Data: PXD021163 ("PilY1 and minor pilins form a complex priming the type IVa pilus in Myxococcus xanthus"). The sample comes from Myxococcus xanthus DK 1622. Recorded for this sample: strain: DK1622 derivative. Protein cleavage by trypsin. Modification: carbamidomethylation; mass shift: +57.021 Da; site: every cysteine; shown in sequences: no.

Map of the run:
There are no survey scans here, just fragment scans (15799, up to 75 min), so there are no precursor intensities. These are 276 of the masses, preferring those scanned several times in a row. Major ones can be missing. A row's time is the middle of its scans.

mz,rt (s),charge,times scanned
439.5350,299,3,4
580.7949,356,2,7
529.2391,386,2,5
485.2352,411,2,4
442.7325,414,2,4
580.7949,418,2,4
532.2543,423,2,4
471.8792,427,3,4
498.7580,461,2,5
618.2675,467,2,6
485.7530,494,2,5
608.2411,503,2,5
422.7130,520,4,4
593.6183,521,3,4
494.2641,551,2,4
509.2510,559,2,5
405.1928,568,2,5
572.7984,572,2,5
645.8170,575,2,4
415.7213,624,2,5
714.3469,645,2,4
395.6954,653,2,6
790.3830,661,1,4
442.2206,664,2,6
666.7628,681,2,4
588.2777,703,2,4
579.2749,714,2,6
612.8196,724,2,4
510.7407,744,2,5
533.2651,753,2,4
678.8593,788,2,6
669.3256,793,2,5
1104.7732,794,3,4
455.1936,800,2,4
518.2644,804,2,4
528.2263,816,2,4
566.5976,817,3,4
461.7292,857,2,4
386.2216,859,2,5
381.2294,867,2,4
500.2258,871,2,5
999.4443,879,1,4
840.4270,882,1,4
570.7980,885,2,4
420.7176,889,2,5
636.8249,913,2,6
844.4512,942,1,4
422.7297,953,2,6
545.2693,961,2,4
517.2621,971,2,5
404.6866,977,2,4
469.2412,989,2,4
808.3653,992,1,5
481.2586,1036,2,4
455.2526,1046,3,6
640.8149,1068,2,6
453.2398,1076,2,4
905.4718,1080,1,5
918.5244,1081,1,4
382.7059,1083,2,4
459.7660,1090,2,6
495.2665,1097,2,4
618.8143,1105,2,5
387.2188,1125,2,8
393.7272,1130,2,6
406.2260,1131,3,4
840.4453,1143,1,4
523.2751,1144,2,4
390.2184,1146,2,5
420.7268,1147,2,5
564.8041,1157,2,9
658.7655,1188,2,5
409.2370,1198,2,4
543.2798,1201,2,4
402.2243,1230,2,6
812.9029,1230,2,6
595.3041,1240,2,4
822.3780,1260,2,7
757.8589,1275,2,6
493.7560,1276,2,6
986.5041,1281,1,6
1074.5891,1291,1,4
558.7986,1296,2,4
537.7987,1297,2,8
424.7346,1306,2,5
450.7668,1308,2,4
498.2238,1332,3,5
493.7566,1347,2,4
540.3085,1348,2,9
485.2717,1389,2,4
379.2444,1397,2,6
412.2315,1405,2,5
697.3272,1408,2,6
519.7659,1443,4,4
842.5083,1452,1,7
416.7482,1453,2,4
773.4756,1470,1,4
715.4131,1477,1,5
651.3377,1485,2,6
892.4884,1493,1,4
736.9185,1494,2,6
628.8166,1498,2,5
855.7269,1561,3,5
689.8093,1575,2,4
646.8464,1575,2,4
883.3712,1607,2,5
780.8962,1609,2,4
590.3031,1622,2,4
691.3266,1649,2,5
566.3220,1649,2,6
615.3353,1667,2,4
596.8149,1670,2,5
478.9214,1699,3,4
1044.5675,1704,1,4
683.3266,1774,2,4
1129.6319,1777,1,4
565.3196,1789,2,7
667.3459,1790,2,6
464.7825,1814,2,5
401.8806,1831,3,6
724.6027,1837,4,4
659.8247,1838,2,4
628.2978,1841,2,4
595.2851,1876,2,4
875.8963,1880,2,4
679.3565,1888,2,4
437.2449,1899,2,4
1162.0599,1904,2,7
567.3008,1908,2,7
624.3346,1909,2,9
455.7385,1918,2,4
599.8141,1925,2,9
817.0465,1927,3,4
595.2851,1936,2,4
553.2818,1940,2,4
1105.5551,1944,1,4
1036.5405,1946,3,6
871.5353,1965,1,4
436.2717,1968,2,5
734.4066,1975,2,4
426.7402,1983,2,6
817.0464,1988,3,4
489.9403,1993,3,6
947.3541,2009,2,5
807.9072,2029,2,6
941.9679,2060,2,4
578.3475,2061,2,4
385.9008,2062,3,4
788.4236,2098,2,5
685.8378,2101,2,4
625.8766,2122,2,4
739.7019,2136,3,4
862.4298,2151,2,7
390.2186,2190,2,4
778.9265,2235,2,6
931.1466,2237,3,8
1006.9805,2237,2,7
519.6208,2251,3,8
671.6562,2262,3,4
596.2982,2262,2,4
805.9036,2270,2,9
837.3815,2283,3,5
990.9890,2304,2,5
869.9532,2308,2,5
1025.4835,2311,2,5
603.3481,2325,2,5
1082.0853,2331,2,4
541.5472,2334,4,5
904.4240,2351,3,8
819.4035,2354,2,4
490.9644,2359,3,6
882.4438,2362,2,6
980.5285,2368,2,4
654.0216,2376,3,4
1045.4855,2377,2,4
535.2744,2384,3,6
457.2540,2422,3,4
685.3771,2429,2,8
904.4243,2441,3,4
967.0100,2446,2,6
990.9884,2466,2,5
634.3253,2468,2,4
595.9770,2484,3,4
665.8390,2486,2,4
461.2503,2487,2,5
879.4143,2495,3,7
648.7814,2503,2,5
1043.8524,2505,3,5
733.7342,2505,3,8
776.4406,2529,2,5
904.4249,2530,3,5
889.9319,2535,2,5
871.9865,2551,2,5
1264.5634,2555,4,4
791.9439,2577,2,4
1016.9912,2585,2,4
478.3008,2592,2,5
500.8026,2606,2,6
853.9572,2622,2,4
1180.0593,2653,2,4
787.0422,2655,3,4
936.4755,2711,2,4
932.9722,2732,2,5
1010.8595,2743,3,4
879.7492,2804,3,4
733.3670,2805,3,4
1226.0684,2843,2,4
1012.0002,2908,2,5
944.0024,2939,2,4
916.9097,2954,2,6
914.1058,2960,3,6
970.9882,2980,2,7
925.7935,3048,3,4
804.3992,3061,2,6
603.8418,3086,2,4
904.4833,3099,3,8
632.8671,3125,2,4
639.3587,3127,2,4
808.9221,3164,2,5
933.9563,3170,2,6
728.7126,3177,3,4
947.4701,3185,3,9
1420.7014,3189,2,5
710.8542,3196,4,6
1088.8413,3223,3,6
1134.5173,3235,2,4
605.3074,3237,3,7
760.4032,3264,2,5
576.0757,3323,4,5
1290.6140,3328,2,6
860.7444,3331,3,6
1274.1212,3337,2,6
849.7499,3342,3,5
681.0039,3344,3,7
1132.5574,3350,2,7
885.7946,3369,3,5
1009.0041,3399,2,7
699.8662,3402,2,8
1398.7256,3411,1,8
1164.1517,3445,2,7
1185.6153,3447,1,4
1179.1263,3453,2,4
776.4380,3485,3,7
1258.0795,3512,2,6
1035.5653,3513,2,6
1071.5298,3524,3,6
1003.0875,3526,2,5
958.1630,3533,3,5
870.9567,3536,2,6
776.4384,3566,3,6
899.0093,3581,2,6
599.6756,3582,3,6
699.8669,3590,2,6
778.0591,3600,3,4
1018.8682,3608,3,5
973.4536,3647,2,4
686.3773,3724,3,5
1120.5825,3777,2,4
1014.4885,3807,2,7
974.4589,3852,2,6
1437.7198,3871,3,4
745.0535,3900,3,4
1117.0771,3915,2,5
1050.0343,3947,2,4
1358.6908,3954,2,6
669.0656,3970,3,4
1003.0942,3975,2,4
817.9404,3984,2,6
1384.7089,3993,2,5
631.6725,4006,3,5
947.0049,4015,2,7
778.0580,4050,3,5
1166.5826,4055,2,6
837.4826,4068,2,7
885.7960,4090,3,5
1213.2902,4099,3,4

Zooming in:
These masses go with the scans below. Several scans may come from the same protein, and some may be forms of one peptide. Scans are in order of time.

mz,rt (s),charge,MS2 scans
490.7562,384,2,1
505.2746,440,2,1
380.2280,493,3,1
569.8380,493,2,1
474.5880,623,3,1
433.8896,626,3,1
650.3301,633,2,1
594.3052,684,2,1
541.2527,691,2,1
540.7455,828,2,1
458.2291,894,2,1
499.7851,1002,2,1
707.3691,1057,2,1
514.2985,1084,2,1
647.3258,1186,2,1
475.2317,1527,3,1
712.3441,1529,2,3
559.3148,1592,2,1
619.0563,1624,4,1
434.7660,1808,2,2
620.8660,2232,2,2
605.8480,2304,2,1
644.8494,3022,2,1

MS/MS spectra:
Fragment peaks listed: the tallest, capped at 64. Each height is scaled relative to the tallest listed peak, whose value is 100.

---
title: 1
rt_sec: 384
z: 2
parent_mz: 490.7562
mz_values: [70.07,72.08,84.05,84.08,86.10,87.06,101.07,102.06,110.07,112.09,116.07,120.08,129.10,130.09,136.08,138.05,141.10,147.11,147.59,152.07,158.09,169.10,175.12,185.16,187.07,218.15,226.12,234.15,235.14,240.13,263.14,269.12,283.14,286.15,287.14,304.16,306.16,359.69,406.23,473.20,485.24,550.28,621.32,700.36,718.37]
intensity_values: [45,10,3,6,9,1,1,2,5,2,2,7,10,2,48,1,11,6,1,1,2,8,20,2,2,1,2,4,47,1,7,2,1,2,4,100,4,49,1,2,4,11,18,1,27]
Top candidate: YVPAGSTASK
Chance of being right: 99%
Identified fragments:
ion	m/z
immonium P	70.07
immonium V	72.08
immonium K-NH3	84.08
y1-H2O	129.10
y1-NH3	130.09
immonium Y	136.08
internal-PA-CO	141.10
y1	147.11
internal-PA	169.10
internal-PAG	226.12
y2	234.15
a2	235.14
b2	263.14
y8 2+	359.69
y4	406.23
internal-PAGSTA	485.24
y6	550.28
y7	621.32
y8-H2O	700.36
y8	718.37

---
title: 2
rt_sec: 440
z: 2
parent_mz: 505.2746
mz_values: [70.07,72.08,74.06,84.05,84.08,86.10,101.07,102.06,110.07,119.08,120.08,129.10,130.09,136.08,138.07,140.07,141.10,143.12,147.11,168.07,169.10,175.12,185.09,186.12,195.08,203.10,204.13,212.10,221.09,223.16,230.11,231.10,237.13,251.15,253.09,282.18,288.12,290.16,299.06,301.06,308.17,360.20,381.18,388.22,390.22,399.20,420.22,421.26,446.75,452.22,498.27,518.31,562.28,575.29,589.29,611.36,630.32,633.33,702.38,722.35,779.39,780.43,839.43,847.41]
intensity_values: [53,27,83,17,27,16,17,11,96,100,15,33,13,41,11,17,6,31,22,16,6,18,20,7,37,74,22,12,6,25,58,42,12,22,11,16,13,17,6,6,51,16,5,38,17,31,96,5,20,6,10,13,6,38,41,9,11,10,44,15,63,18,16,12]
Top candidate: AVHISNPSGK
Chance of being right: 99%
Identified fragments:
ion	m/z
immonium P	70.07
immonium V	72.08
immonium K-NH3	84.08
immonium L/I	86.10
immonium H	110.07
y1-H2O	129.10
y1-NH3	130.09
a2	143.12
y1	147.11
y2-H2O	186.12
y2	204.13
b3-H2O	290.16
b3	308.17
b7 2+	360.20
y4	388.22
y8 2+	420.22
b4	421.26
internal-HISN	452.22
y6	589.29
y7	702.38
y8	839.43

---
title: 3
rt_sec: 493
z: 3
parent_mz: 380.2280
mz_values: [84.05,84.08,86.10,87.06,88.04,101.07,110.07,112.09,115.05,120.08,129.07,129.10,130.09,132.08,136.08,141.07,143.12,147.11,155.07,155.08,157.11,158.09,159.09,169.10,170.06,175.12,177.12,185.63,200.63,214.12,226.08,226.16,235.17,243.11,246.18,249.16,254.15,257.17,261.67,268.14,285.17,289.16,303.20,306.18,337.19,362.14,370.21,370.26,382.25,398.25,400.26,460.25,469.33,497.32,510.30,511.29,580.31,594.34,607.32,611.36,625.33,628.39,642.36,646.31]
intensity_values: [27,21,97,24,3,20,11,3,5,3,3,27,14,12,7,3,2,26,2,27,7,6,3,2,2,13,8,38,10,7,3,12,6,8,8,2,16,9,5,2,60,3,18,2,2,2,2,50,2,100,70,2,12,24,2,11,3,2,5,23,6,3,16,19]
Top candidate: RQIVNQPGVK
Chance of being right: 99%
Identified fragments:
ion	m/z
immonium Q-NH3	84.05
immonium K-NH3	84.08
immonium L/I	86.10
immonium N	87.06
immonium Q	101.07
immonium R-NH3	112.09
y1-H2O	129.10
y1-NH3	130.09
y1	147.11
internal-PG	155.08
y4 2+	200.63
internal-VN	214.12
internal-NQ	243.11
y2	246.18
b4 2+	249.16
internal-PGV	254.15
a2	257.17
b2-NH3	268.14
b2	285.17
y3	303.20
b5 2+	306.18
b6 2+	370.21
a3	370.26
y4-H2O	382.25
b3	398.25
y4	400.26
a4	469.33
b4	497.32
y5-NH3	511.29
b5-NH3	594.34
b5	611.36
y6-NH3	625.33
y6	642.36

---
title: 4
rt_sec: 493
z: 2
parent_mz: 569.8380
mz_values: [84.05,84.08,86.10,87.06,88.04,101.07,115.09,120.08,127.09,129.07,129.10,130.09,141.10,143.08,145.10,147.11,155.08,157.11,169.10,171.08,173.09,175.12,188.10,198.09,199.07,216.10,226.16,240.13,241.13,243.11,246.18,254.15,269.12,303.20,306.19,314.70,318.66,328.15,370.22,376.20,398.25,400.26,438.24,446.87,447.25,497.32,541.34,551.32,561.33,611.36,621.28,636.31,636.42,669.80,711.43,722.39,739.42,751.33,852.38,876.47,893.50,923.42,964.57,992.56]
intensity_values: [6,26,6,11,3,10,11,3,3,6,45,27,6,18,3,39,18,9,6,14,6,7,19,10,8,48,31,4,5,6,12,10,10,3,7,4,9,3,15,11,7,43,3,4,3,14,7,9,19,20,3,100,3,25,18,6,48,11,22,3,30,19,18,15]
Same neutral mass as scan 3, at another charge and at about the same time. Shared peaks include that scan's b4, b5, b5 2+, b6 2+, y1, y2, y3 and y4.
Top candidate: RQIVNQPGVK
Chance of being right: 99%
Identified fragments:
ion	m/z
immonium Q-NH3	84.05
immonium K-NH3	84.08
immonium L/I	86.10
immonium N	87.06
immonium Q	101.07
y1-H2O	129.10
y1-NH3	130.09
y1	147.11
y2	246.18
internal-PGV	254.15
y3	303.20
b5 2+	306.19
b6 2+	370.22
b3	398.25
y4	400.26
b8-H2O 2+	438.24
b8 2+	447.25
b4	497.32
parent-NH3 2+	561.33
b5	611.36
a6	711.43
b6-NH3	722.39
b6	739.42
b8-NH3	876.47
b8	893.50
a9	964.57
b9	992.56

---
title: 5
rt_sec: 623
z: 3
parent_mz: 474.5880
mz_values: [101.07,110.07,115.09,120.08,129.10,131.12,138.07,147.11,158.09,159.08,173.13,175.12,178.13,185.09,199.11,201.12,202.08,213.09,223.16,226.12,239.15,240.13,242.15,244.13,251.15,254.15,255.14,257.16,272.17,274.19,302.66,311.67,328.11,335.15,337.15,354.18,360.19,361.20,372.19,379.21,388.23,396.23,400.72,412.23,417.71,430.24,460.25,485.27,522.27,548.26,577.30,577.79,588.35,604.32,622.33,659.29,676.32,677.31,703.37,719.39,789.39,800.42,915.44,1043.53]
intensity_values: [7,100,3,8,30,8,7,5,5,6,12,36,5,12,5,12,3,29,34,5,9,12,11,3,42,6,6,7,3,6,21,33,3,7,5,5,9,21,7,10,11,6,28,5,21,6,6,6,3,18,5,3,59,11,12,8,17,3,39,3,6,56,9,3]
Top candidate: HLQKDPDLSNVR
Chance of being right: 99%
Identified fragments:
ion	m/z
immonium Q	101.07
immonium H	110.07
y1-NH3	158.09
internal-LS-CO	173.13
y1	175.12
internal-DP-CO	185.09
internal-LS	201.12
internal-SN	202.08
internal-DP	213.09
a2	223.16
internal-LQ	242.15
internal-KD	244.13
b2	251.15
y2-NH3	257.16
y2	274.19
b5-H2O 2+	302.66
b5 2+	311.67
internal-DPD	328.11
b6 2+	360.19
b3-H2O	361.20
internal-QKD	372.19
b3	379.21
y3	388.23
y7 2+	400.72
b7 2+	417.71
y9 2+	522.27
y10-H2O 2+	577.30
y10-NH3 2+	577.79
y5	588.35
b5-H2O	604.32
b5	622.33
y6	703.37
b6	719.39
y7	800.42
y8	915.44

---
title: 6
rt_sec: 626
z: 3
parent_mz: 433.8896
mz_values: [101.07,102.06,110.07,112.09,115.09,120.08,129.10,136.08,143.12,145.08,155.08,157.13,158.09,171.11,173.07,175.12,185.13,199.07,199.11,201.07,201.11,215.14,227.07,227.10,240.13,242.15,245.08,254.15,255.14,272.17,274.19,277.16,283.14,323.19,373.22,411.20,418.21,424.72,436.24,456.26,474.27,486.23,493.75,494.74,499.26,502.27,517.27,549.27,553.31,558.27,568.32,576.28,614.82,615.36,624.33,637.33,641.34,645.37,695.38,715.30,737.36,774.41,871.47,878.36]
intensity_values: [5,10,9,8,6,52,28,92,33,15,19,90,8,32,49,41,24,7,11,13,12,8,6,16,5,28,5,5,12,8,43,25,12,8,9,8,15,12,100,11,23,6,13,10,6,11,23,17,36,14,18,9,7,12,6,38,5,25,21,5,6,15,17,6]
Top candidate: ALEDPEKVNER
Chance of being right: 99%
Identified fragments:
ion	m/z
immonium E	102.06
immonium R-NH3	112.09
a2	157.13
y1-NH3	158.09
y1	175.12
b2	185.13
y5 2+	323.19
y3	418.21
y7 2+	436.24
y8 2+	493.75
y4-H2O	499.26
y4	517.27
y9-H2O 2+	549.27
y9 2+	558.27
y10 2+	614.82
y5	645.37
y6	774.41
y7	871.47

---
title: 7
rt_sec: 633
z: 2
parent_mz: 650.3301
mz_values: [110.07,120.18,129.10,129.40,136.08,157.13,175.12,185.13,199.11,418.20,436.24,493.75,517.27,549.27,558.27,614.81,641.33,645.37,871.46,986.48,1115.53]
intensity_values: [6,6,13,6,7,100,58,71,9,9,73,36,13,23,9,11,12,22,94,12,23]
The same neutral mass as scan 6, in a different charge state and at about the same time. Shared peaks include scan 6's y3, y4, y5, y7, y7 2+, y8 2+, y9 2+ and y10 2+.
Top candidate: ALEDPEKVNER
Chance of being right: 99%
Identified fragments:
ion	m/z
a2	157.13
y1	175.12
b2	185.13
y3	418.20
y7 2+	436.24
y8 2+	493.75
y4	517.27
y9-H2O 2+	549.27
y9 2+	558.27
y10 2+	614.81
parent-H2O 2+	641.33
y5	645.37
y7	871.46
y8	986.48
y9	1115.53

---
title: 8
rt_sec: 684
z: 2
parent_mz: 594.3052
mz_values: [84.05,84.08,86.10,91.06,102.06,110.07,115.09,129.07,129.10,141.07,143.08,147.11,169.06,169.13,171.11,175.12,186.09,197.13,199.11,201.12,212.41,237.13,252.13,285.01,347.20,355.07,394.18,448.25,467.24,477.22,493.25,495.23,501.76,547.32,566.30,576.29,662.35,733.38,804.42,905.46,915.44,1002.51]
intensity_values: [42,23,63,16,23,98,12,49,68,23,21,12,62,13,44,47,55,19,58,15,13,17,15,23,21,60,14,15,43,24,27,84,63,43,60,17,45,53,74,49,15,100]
Top candidate: GQPTAADVTTAR
Chance of being right: 99%
Identified fragments:
ion	m/z
immonium Q-NH3	84.05
b2-NH3	169.06
y1	175.12
b2	186.09
y3	347.20
y4	448.25
y10-NH3 2+	493.25
y10 2+	501.76
y5	547.32
y6	662.35
y7	733.38
y8	804.42
y9	905.46
y10	1002.51

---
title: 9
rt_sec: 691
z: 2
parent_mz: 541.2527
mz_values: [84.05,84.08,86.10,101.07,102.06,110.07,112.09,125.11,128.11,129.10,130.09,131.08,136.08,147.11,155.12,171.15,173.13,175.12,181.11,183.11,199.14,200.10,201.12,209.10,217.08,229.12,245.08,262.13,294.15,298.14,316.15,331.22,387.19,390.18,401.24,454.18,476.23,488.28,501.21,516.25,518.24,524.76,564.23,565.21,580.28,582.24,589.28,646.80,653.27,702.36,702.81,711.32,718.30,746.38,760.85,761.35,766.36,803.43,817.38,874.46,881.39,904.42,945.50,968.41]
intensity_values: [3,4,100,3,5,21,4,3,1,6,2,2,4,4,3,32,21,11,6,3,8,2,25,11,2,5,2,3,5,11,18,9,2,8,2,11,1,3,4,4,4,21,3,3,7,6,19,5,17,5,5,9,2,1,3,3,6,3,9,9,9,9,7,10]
Top candidate: LSDLAQCM[Oxidation]K
Chance of being right: 99%
Identified fragments:
ion	m/z
immonium Q-NH3	84.05
immonium K-NH3	84.08
immonium L/I	86.10
immonium Q	101.07
y1-H2O	129.10
y1-NH3	130.09
y1	147.11
a2	173.13
b2-H2O	183.11
internal-AQ	200.10
b2	201.12
internal-DL	229.12
y2	294.15
b3-H2O	298.14
b3	316.15
internal-SDLA	387.19
y3-CH4SO	390.18
y3	454.18
y4-CH4SO	518.24
y4-H2O	564.23
y4-NH3	565.21
y4	582.24
y5-CH4SO	589.28
y5	653.27
y6-CH4SO	702.36
y6	766.36
y7-CH4SO	817.38
y7	881.39
y8-CH4SO	904.42
y8	968.41

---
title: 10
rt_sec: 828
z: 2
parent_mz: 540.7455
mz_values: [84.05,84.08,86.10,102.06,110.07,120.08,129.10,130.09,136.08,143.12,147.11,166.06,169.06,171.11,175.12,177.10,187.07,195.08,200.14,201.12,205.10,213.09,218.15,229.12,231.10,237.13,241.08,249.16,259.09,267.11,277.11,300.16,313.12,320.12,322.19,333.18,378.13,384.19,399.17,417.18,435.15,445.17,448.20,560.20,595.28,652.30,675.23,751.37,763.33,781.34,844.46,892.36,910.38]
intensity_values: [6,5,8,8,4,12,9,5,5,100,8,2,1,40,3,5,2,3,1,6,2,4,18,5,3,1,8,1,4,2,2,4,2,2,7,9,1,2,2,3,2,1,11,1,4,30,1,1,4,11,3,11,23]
Top candidate: AVEEGFDDAK
Chance of being right: 99%
Identified fragments:
ion	m/z
immonium E-H2O	84.05
immonium K-NH3	84.08
immonium E	102.06
immonium F	120.08
y1-H2O	129.10
y1-NH3	130.09
a2	143.12
y1	147.11
internal-EG-H2O	169.06
b2	171.11
internal-GF-CO	177.10
internal-EG	187.07
y2-H2O	200.14
y2-NH3	201.12
internal-GF	205.10
y2	218.15
internal-VE	229.12
internal-EE-CO	231.10
internal-EE-H2O	241.08
internal-EE	259.09
b3	300.16
internal-GFD	320.12
y3	333.18
internal-FDD	378.13
internal-GFDD	435.15
y4	448.20
y5	595.28
y6	652.30
y7-H2O	763.33
y7	781.34
y8-H2O	892.36
y8	910.38

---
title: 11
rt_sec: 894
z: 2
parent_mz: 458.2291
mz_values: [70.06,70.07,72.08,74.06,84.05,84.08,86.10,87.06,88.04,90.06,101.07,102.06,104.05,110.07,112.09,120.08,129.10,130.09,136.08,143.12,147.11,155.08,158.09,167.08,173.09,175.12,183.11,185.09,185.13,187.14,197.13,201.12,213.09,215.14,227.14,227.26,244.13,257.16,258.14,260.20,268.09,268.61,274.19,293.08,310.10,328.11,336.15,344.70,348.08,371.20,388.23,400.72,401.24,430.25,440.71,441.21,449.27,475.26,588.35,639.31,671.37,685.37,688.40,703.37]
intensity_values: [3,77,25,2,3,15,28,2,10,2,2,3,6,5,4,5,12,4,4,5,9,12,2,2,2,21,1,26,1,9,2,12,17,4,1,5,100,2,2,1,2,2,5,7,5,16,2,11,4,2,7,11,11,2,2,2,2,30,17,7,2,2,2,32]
Against scan 5, this peptide measures about 506.30 Da lighter. Recurring here: that scan's y1, y2, y3, y5, y6 and y7 2+. Shifted by that mass: scan 5's b6 to 213.09 (b2 here).
Top candidate: DPDLSNVR
Chance of being right: 99%
Identified fragments:
ion	m/z
immonium P	70.07
immonium V	72.08
immonium L/I	86.10
immonium N	87.06
a1	88.04
immonium R-NH3	112.09
y1-NH3	158.09
y1	175.12
internal-LS-H2O	183.11
a2	185.09
internal-LS	201.12
b2	213.09
y2-NH3	257.16
y2	274.19
b3-H2O	310.10
b3	328.11
y3-NH3	371.20
y3	388.23
y7 2+	400.72
y4	475.26
y5	588.35
y6-H2O	685.37
y6	703.37

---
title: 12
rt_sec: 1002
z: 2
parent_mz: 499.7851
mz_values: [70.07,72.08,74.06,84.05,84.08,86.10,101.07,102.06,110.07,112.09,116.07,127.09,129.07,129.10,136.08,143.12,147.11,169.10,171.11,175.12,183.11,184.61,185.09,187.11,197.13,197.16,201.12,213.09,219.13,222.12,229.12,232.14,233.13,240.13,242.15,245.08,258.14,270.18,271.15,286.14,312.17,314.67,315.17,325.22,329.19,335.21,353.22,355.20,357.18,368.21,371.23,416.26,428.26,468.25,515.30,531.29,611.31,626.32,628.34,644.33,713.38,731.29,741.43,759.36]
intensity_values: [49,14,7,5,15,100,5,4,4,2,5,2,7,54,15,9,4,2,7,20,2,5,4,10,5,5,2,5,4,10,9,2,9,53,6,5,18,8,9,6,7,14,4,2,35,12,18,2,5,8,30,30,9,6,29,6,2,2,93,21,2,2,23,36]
Top candidate: EKLPDGLAR
Chance of being right: 99%
Identified fragments:
ion	m/z
immonium P	70.07
immonium E-H2O	84.05
immonium K-NH3	84.08
immonium L/I	86.10
a1	102.06
immonium R-NH3	112.09
internal-GL-CO	143.12
internal-GL	171.11
y1	175.12
internal-PD-CO	185.09
internal-PD	213.09
b2-H2O	240.13
internal-GLA	242.15
b2	258.14
internal-DGL	286.14
y6 2+	314.67
b3-H2O	353.22
internal-DGLA	357.18
b7-H2O 2+	368.21
b3	371.23
y4	416.26
y5	531.29
y6-NH3	611.31
y6	628.34
y7	741.43

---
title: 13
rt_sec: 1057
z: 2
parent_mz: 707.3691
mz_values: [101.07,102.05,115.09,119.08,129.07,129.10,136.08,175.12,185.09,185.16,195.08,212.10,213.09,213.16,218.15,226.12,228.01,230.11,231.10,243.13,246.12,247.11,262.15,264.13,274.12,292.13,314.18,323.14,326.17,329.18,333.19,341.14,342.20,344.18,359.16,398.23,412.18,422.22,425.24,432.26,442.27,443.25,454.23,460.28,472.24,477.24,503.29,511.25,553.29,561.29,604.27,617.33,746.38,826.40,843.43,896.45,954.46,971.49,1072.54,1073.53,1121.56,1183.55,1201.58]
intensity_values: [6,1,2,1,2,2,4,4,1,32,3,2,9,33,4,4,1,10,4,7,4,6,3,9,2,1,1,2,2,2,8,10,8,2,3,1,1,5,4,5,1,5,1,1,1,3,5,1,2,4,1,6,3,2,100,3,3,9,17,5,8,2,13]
Top candidate: VLETQPENAVASR
Chance of being right: 99%
Identified fragments:
ion	m/z
immonium Q	101.07
immonium E	102.05
y1	175.12
a2	185.16
internal-TQ-H2O	212.10
internal-ET-H2O	213.09
b2	213.16
internal-QP	226.12
internal-TQ	230.11
internal-ET	231.10
internal-LE	243.13
y2	262.15
internal-PEN-H2O	323.14
internal-LET-H2O	326.17
internal-AVAS	329.18
y3	333.19
internal-PEN	341.14
b3	342.20
internal-LET	344.18
internal-ETQ	359.16
internal-PENA	412.18
y8 2+	422.22
b4-H2O	425.24
y4	432.26
b4	443.25
internal-LETQ	472.24
y9-H2O 2+	477.24
y5	503.29
internal-PENAV	511.25
b5-H2O	553.29
y6	617.33
y7	746.38
y8-NH3	826.40
y8	843.43
y9-NH3	954.46
y9	971.49
y10	1072.54
y11-H2O	1183.55
y11	1201.58

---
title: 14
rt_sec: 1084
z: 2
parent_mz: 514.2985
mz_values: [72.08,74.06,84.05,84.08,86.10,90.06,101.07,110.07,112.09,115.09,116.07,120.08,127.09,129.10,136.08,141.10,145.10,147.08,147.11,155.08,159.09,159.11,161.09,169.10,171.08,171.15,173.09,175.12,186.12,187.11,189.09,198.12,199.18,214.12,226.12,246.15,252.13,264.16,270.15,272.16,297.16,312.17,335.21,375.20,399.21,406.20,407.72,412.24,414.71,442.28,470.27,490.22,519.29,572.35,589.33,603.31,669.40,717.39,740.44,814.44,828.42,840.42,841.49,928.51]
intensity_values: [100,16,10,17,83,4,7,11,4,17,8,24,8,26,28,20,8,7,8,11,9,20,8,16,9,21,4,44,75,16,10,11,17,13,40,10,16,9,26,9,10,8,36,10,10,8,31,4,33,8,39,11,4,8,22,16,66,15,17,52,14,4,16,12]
Top candidate: VSTAPNAIVR
Chance of being right: 99%
Identified fragments:
ion	m/z
immonium V	72.08
immonium T	74.06
immonium L/I	86.10
immonium R-NH3	112.09
a2	159.11
b2-H2O	169.10
y1	175.12
b2	187.11
b3-H2O	270.15
y6 2+	335.21
y8-H2O 2+	412.24
y5	572.35
y6	669.40
y7	740.44
y8	841.49
y9	928.51

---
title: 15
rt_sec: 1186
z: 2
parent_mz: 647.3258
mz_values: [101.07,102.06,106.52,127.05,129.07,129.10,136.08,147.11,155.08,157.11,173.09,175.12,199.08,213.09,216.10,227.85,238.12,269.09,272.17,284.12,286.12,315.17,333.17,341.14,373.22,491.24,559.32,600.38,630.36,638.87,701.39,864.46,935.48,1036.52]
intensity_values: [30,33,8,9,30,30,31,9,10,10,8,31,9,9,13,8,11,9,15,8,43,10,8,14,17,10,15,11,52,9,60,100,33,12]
Top candidate: GAETAYAASVTPR
Chance of being right: 99%
Identified fragments:
ion	m/z
a2	101.07
immonium E	102.06
b2	129.07
immonium Y	136.08
internal-TA-H2O	155.08
y1-H2O	157.11
internal-TA	173.09
y1	175.12
y2	272.17
b4-H2O	341.14
y3	373.22
y5	559.32
y6	630.36
y7	701.39
y8	864.46
y9	935.48
y10	1036.52

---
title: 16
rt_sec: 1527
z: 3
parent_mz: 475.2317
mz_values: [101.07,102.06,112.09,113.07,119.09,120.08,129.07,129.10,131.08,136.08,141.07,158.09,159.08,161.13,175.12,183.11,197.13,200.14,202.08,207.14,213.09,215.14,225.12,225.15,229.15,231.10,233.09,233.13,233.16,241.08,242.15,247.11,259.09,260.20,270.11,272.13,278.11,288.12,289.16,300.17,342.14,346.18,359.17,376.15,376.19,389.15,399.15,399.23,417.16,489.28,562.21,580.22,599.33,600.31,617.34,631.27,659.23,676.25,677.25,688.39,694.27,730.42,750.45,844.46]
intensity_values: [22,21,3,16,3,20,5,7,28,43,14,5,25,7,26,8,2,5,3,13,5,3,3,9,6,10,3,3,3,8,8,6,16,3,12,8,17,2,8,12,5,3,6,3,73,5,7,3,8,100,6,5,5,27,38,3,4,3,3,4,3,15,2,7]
Top candidate: GTEEYNLQLSNR
Chance of being right: 99%
Identified fragments:
ion	m/z
immonium Q	101.07
immonium E	102.06
immonium R-NH3	112.09
a2	131.08
immonium Y	136.08
b2-H2O	141.07
y1-NH3	158.09
b2	159.08
y1	175.12
internal-SN	202.08
internal-TE-H2O	213.09
internal-TE	231.10
internal-EE-H2O	241.08
internal-LQ	242.15
internal-EE	259.09
b3-H2O	270.11
y2-NH3	272.13
internal-YN	278.11
b3	288.12
y2	289.16
y5-H2O 2+	300.17
y3-NH3	359.17
y3	376.19
b4-H2O	399.15
b4	417.16
y4	489.28
b5-H2O	562.21
b5	580.22
y5-H2O	599.33
y5-NH3	600.31
y5	617.34
b6-H2O	676.25
b6-NH3	677.25
b6	694.27
y6	730.42
y7	844.46

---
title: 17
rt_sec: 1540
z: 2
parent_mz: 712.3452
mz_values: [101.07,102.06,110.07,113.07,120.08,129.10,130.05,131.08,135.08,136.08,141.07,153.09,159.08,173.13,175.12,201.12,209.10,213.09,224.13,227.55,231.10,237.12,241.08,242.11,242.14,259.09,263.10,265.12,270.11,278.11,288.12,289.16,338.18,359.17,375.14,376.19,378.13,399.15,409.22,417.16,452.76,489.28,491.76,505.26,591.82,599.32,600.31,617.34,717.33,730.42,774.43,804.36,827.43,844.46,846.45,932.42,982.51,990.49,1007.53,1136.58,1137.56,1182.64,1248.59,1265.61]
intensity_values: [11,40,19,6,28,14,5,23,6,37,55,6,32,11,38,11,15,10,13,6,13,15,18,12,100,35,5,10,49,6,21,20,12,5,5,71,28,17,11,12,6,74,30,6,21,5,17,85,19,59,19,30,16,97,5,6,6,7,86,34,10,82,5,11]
The same neutral mass as scan 16, at another charge and at about the same time. The peaks in common include that scan's b4, y1, y2, y3, y4, y5, y6 and y7.
Top candidate: GTEEYNLQLSNR
Chance of being right: 99%
Identified fragments:
ion	m/z
immonium Q	101.07
immonium E	102.06
a2	131.08
immonium Y	136.08
b2-H2O	141.07
b2	159.08
internal-LS-CO	173.13
y1	175.12
internal-LS	201.12
internal-TE-H2O	213.09
internal-TE	231.10
internal-EE-H2O	241.08
internal-EE	259.09
b3-H2O	270.11
internal-YN	278.11
b3	288.12
y2	289.16
y3-NH3	359.17
y3	376.19
b4-H2O	399.15
b4	417.16
y4	489.28
y5-H2O	599.32
y5-NH3	600.31
y5	617.34
y6	730.42
y7-NH3	827.43
y7	844.46
y8-NH3	990.49
y8	1007.53
y9	1136.58
y10-NH3	1248.59
y10	1265.61

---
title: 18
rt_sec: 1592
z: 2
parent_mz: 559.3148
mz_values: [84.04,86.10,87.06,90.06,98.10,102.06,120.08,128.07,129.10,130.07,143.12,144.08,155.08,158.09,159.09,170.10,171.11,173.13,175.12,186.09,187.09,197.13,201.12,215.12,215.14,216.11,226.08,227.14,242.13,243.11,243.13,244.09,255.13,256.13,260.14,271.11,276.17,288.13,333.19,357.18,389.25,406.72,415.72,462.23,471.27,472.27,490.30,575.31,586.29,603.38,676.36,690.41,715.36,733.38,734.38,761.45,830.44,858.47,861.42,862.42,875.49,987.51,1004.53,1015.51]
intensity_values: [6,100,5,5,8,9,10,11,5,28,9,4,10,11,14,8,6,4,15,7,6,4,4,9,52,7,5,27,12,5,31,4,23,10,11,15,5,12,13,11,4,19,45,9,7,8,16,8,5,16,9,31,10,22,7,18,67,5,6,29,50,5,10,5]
Top candidate: LENASLTLTR
Chance of being right: 99%
Identified fragments:
ion	m/z
immonium E-H2O	84.04
immonium L/I	86.10
immonium N	87.06
immonium E	102.06
y1-NH3	158.09
y1	175.12
a2	215.14
b2	243.13
y2	276.17
b3	357.18
y3	389.25
y4	490.30
y5	603.38
y6	690.41
y7	761.45
y8-NH3	858.47
y8	875.49
y9-NH3	987.51
y9	1004.53

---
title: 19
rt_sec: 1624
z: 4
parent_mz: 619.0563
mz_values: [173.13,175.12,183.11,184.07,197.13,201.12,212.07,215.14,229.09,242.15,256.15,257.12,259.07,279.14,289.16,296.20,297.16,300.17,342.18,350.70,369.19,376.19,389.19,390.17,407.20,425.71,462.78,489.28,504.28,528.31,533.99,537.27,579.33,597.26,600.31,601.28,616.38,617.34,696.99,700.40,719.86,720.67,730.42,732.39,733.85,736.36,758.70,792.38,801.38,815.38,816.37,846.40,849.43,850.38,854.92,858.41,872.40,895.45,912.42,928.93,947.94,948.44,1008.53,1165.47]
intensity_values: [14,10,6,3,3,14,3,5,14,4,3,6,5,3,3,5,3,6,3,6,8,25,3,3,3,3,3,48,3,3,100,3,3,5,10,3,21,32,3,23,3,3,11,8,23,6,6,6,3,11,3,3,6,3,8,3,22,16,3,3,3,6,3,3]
Relative to scan 17, this peptide measures about 1049.52 Da heavier. Recurring here: scan 17's y1, y2, y3, y4, y5 and y6.
Top candidate: VTLAGHADERGTEEYNLQLSNR
Chance of being right: 99%
Identified fragments:
ion	m/z
a2	173.13
y1	175.12
b2-H2O	183.11
internal-TL-H2O	197.13
b2	201.12
internal-TL	215.14
y2	289.16
b3-H2O	296.20
y5-H2O 2+	300.17
y3	376.19
y4	489.28
b6	579.33
y5-NH3	600.31
y5	617.34
y18 3+	696.99
y19 3+	720.67
y6	730.42
b14 2+	733.85
b15 2+	815.38
y14-NH3 2+	846.40
y14 2+	854.92
b16 2+	872.40
y15 2+	912.42
y16 2+	947.94
y16 2+ 13C	948.44

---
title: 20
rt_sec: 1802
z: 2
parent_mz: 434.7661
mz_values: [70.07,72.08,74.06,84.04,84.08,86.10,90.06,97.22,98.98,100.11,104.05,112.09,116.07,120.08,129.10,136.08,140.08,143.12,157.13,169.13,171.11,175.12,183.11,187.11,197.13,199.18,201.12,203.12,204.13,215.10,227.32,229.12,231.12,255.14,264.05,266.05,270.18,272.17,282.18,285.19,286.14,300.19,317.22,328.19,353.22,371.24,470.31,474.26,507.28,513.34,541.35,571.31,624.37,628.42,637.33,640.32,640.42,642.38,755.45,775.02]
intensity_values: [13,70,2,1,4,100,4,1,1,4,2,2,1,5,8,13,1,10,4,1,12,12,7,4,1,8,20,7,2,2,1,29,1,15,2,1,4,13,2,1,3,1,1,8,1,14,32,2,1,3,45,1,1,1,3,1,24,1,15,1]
Top candidate: LDVAVVPR
Chance of being right: 99%
Identified fragments:
ion	m/z
immonium P	70.07
immonium V	72.08
immonium L/I	86.10
immonium R-NH3	112.09
internal-VA-CO	143.12
internal-VP-CO	169.13
internal-VA	171.11
y1	175.12
internal-DV-CO	187.11
internal-VP	197.13
a2	201.12
internal-DV	215.10
b2	229.12
y2-NH3	255.14
internal-VAV	270.18
y2	272.17
internal-DVA	286.14
a3	300.19
b3	328.19
y3	371.24
y4	470.31
y5	541.35
y6	640.42
y7	755.45

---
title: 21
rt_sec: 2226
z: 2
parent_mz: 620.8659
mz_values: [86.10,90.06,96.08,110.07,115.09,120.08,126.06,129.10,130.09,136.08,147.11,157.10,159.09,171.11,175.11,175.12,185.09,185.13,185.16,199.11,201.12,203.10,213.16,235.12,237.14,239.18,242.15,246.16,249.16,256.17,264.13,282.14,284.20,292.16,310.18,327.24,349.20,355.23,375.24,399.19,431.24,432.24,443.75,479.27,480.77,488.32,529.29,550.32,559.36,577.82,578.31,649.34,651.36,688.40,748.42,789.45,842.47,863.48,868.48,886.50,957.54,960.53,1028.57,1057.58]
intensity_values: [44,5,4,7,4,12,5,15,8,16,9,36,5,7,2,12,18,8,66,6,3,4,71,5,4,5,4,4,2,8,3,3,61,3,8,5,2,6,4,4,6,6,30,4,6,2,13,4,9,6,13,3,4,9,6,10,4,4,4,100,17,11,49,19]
Top candidate: VLAAPTEALTVR
Chance of being right: 99%
Identified fragments:
ion	m/z
immonium L/I	86.10
internal-PT-CO	171.11
y1	175.12
internal-LA	185.13
a2	185.16
internal-PT	199.11
internal-TV	201.12
b2	213.16
internal-LAA	256.17
b3	284.20
a4	327.24
b4	355.23
y3	375.24
internal-APTE	399.19
y8 2+	443.75
y9 2+	479.27
y4	488.32
y5	559.36
y6	688.40
y7	789.45
y8-H2O	868.48
y8	886.50
y9	957.54
y10	1028.57

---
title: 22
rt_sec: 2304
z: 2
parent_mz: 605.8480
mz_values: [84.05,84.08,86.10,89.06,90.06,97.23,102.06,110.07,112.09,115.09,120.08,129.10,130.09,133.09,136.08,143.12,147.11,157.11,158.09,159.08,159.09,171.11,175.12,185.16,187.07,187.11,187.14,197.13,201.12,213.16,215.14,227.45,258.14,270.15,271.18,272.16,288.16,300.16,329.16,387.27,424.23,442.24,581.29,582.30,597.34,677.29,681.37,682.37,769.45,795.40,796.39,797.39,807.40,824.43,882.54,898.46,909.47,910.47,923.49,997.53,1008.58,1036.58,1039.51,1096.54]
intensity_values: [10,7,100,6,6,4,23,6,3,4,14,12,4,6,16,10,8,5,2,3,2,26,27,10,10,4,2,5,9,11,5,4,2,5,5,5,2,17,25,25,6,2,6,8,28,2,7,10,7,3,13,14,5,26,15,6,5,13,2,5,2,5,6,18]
Top candidate: RGDLPLGDVLR
Chance of being right: 99%
Identified fragments:
ion	m/z
immonium L/I	86.10
immonium R-NH3	112.09
internal-LG-CO	143.12
y1-H2O	157.11
y1-NH3	158.09
internal-LG	171.11
y1	175.12
internal-VL-CO	185.16
internal-VL	213.16
b5 2+	270.15
y2-NH3	271.18
b3	329.16
y3	387.27
b4-H2O	424.23
b4	442.24
parent-NH3 2+	597.34
y7	769.45
b8-NH3	807.40
b8	824.43
y8	882.54
b9	923.49
a10	1008.58
b10	1036.58

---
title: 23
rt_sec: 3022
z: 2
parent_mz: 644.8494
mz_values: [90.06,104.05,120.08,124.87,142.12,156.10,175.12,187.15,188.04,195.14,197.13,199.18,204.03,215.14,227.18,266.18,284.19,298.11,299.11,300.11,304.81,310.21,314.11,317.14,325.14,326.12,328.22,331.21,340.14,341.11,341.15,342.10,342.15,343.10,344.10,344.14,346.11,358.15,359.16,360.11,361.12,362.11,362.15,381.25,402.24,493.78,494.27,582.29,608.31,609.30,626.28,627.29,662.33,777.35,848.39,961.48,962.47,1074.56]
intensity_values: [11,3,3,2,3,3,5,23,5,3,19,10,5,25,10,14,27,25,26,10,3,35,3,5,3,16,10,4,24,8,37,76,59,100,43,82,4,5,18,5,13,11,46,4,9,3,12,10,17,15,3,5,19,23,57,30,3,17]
Top candidate: LTLLADMEAGVR
Chance of being right: 99%
Identified fragments:
ion	m/z
immonium M	104.05
y1	175.12
a2	187.15
b2-H2O	197.13
b2	215.14
b3-H2O	310.21
b3	328.22
y3	331.21
y4	402.24
y6	662.33
y7	777.35
y8	848.39
y9	961.48
y10	1074.56

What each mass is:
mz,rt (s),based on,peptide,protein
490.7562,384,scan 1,YVPAGSTASK,Aminopeptidase (Q1DD17)
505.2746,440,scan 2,AVHISNPSGK,Uncharacterized protein (Q1D8Y2)
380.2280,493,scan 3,RQIVNQPGVK,Uncharacterized protein (Q1D8Y2)
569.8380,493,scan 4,RQIVNQPGVK,Uncharacterized protein (Q1D8Y2)
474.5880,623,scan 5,HLQKDPDLSNVR,Uncharacterized protein (Q1D1C2)
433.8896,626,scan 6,ALEDPEKVNER,Uncharacterized protein (Q1D1C2)
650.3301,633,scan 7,ALEDPEKVNER,Uncharacterized protein (Q1D1C2)
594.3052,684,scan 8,GQPTAADVTTAR,Tetratricopeptide repeat protein (Q1D745)
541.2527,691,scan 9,LSDLAQCM[Oxidation]K,OmpA family protein (Q1D218)
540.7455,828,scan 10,AVEEGFDDAK,Uncharacterized protein (Q1D1C2)
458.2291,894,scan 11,DPDLSNVR,Uncharacterized protein (Q1D1C2)
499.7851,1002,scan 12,EKLPDGLAR,Aminopeptidase (Q1DD17)
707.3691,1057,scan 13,VLETQPENAVASR,Tetratricopeptide repeat protein (Q1D745)
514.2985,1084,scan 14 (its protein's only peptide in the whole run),VSTAPNAIVR,Lipoprotein (Q1D2N4) (rests on one peptide)
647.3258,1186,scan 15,GAETAYAASVTPR,Aminopeptidase (Q1DD17)
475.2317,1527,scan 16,GTEEYNLQLSNR,OmpA family protein (Q1D218)
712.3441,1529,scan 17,GTEEYNLQLSNR,OmpA family protein (Q1D218)
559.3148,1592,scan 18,LENASLTLTR,Aminopeptidase (Q1DD17)
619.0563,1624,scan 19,VTLAGHADERGTEEYNLQLSNR,OmpA family protein (Q1D218)
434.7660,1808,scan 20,LDVAVVPR,Aminopeptidase (Q1DD17)
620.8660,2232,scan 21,VLAAPTEALTVR,Aminopeptidase (Q1DD17)
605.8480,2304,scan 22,RGDLPLGDVLR,Aminopeptidase (Q1DD17)
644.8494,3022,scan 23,LTLLADMEAGVR,Aminopeptidase (Q1DD17)

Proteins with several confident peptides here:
- Scans 1, 12, 15, 18, 20, 21, 22 and 23: 8 peptides of Aminopeptidase (MXAN_1197, Q1DD17). These scans cover residues 205-213, 258-270, 288-295, 510-519, 584-595, 598-620 and 859-868 of its 901 residues.
- Scans 2, 3 and 4: 2 peptides of Uncharacterized protein (MXAN_2674, Q1D8Y2). These scans cover residues 77-96 of its 135 residues.
- Scans 5, 6, 7, 10 and 11: 4 peptides of Uncharacterized protein (MXAN_5404, Q1D1C2). These scans cover residues 179-200 and 360-370 of its 398 residues.
- Scans 8 and 13: 2 peptides of Tetratricopeptide repeat protein (MXAN_3329, Q1D745). These scans cover residues 203-214 and 439-451 of its 459 residues.
- Scans 9, 16, 17 and 19: 3 peptides of OmpA family protein (MXAN_5152, Q1D218). These scans cover residues 165-173 and 179-200 of its 249 residues.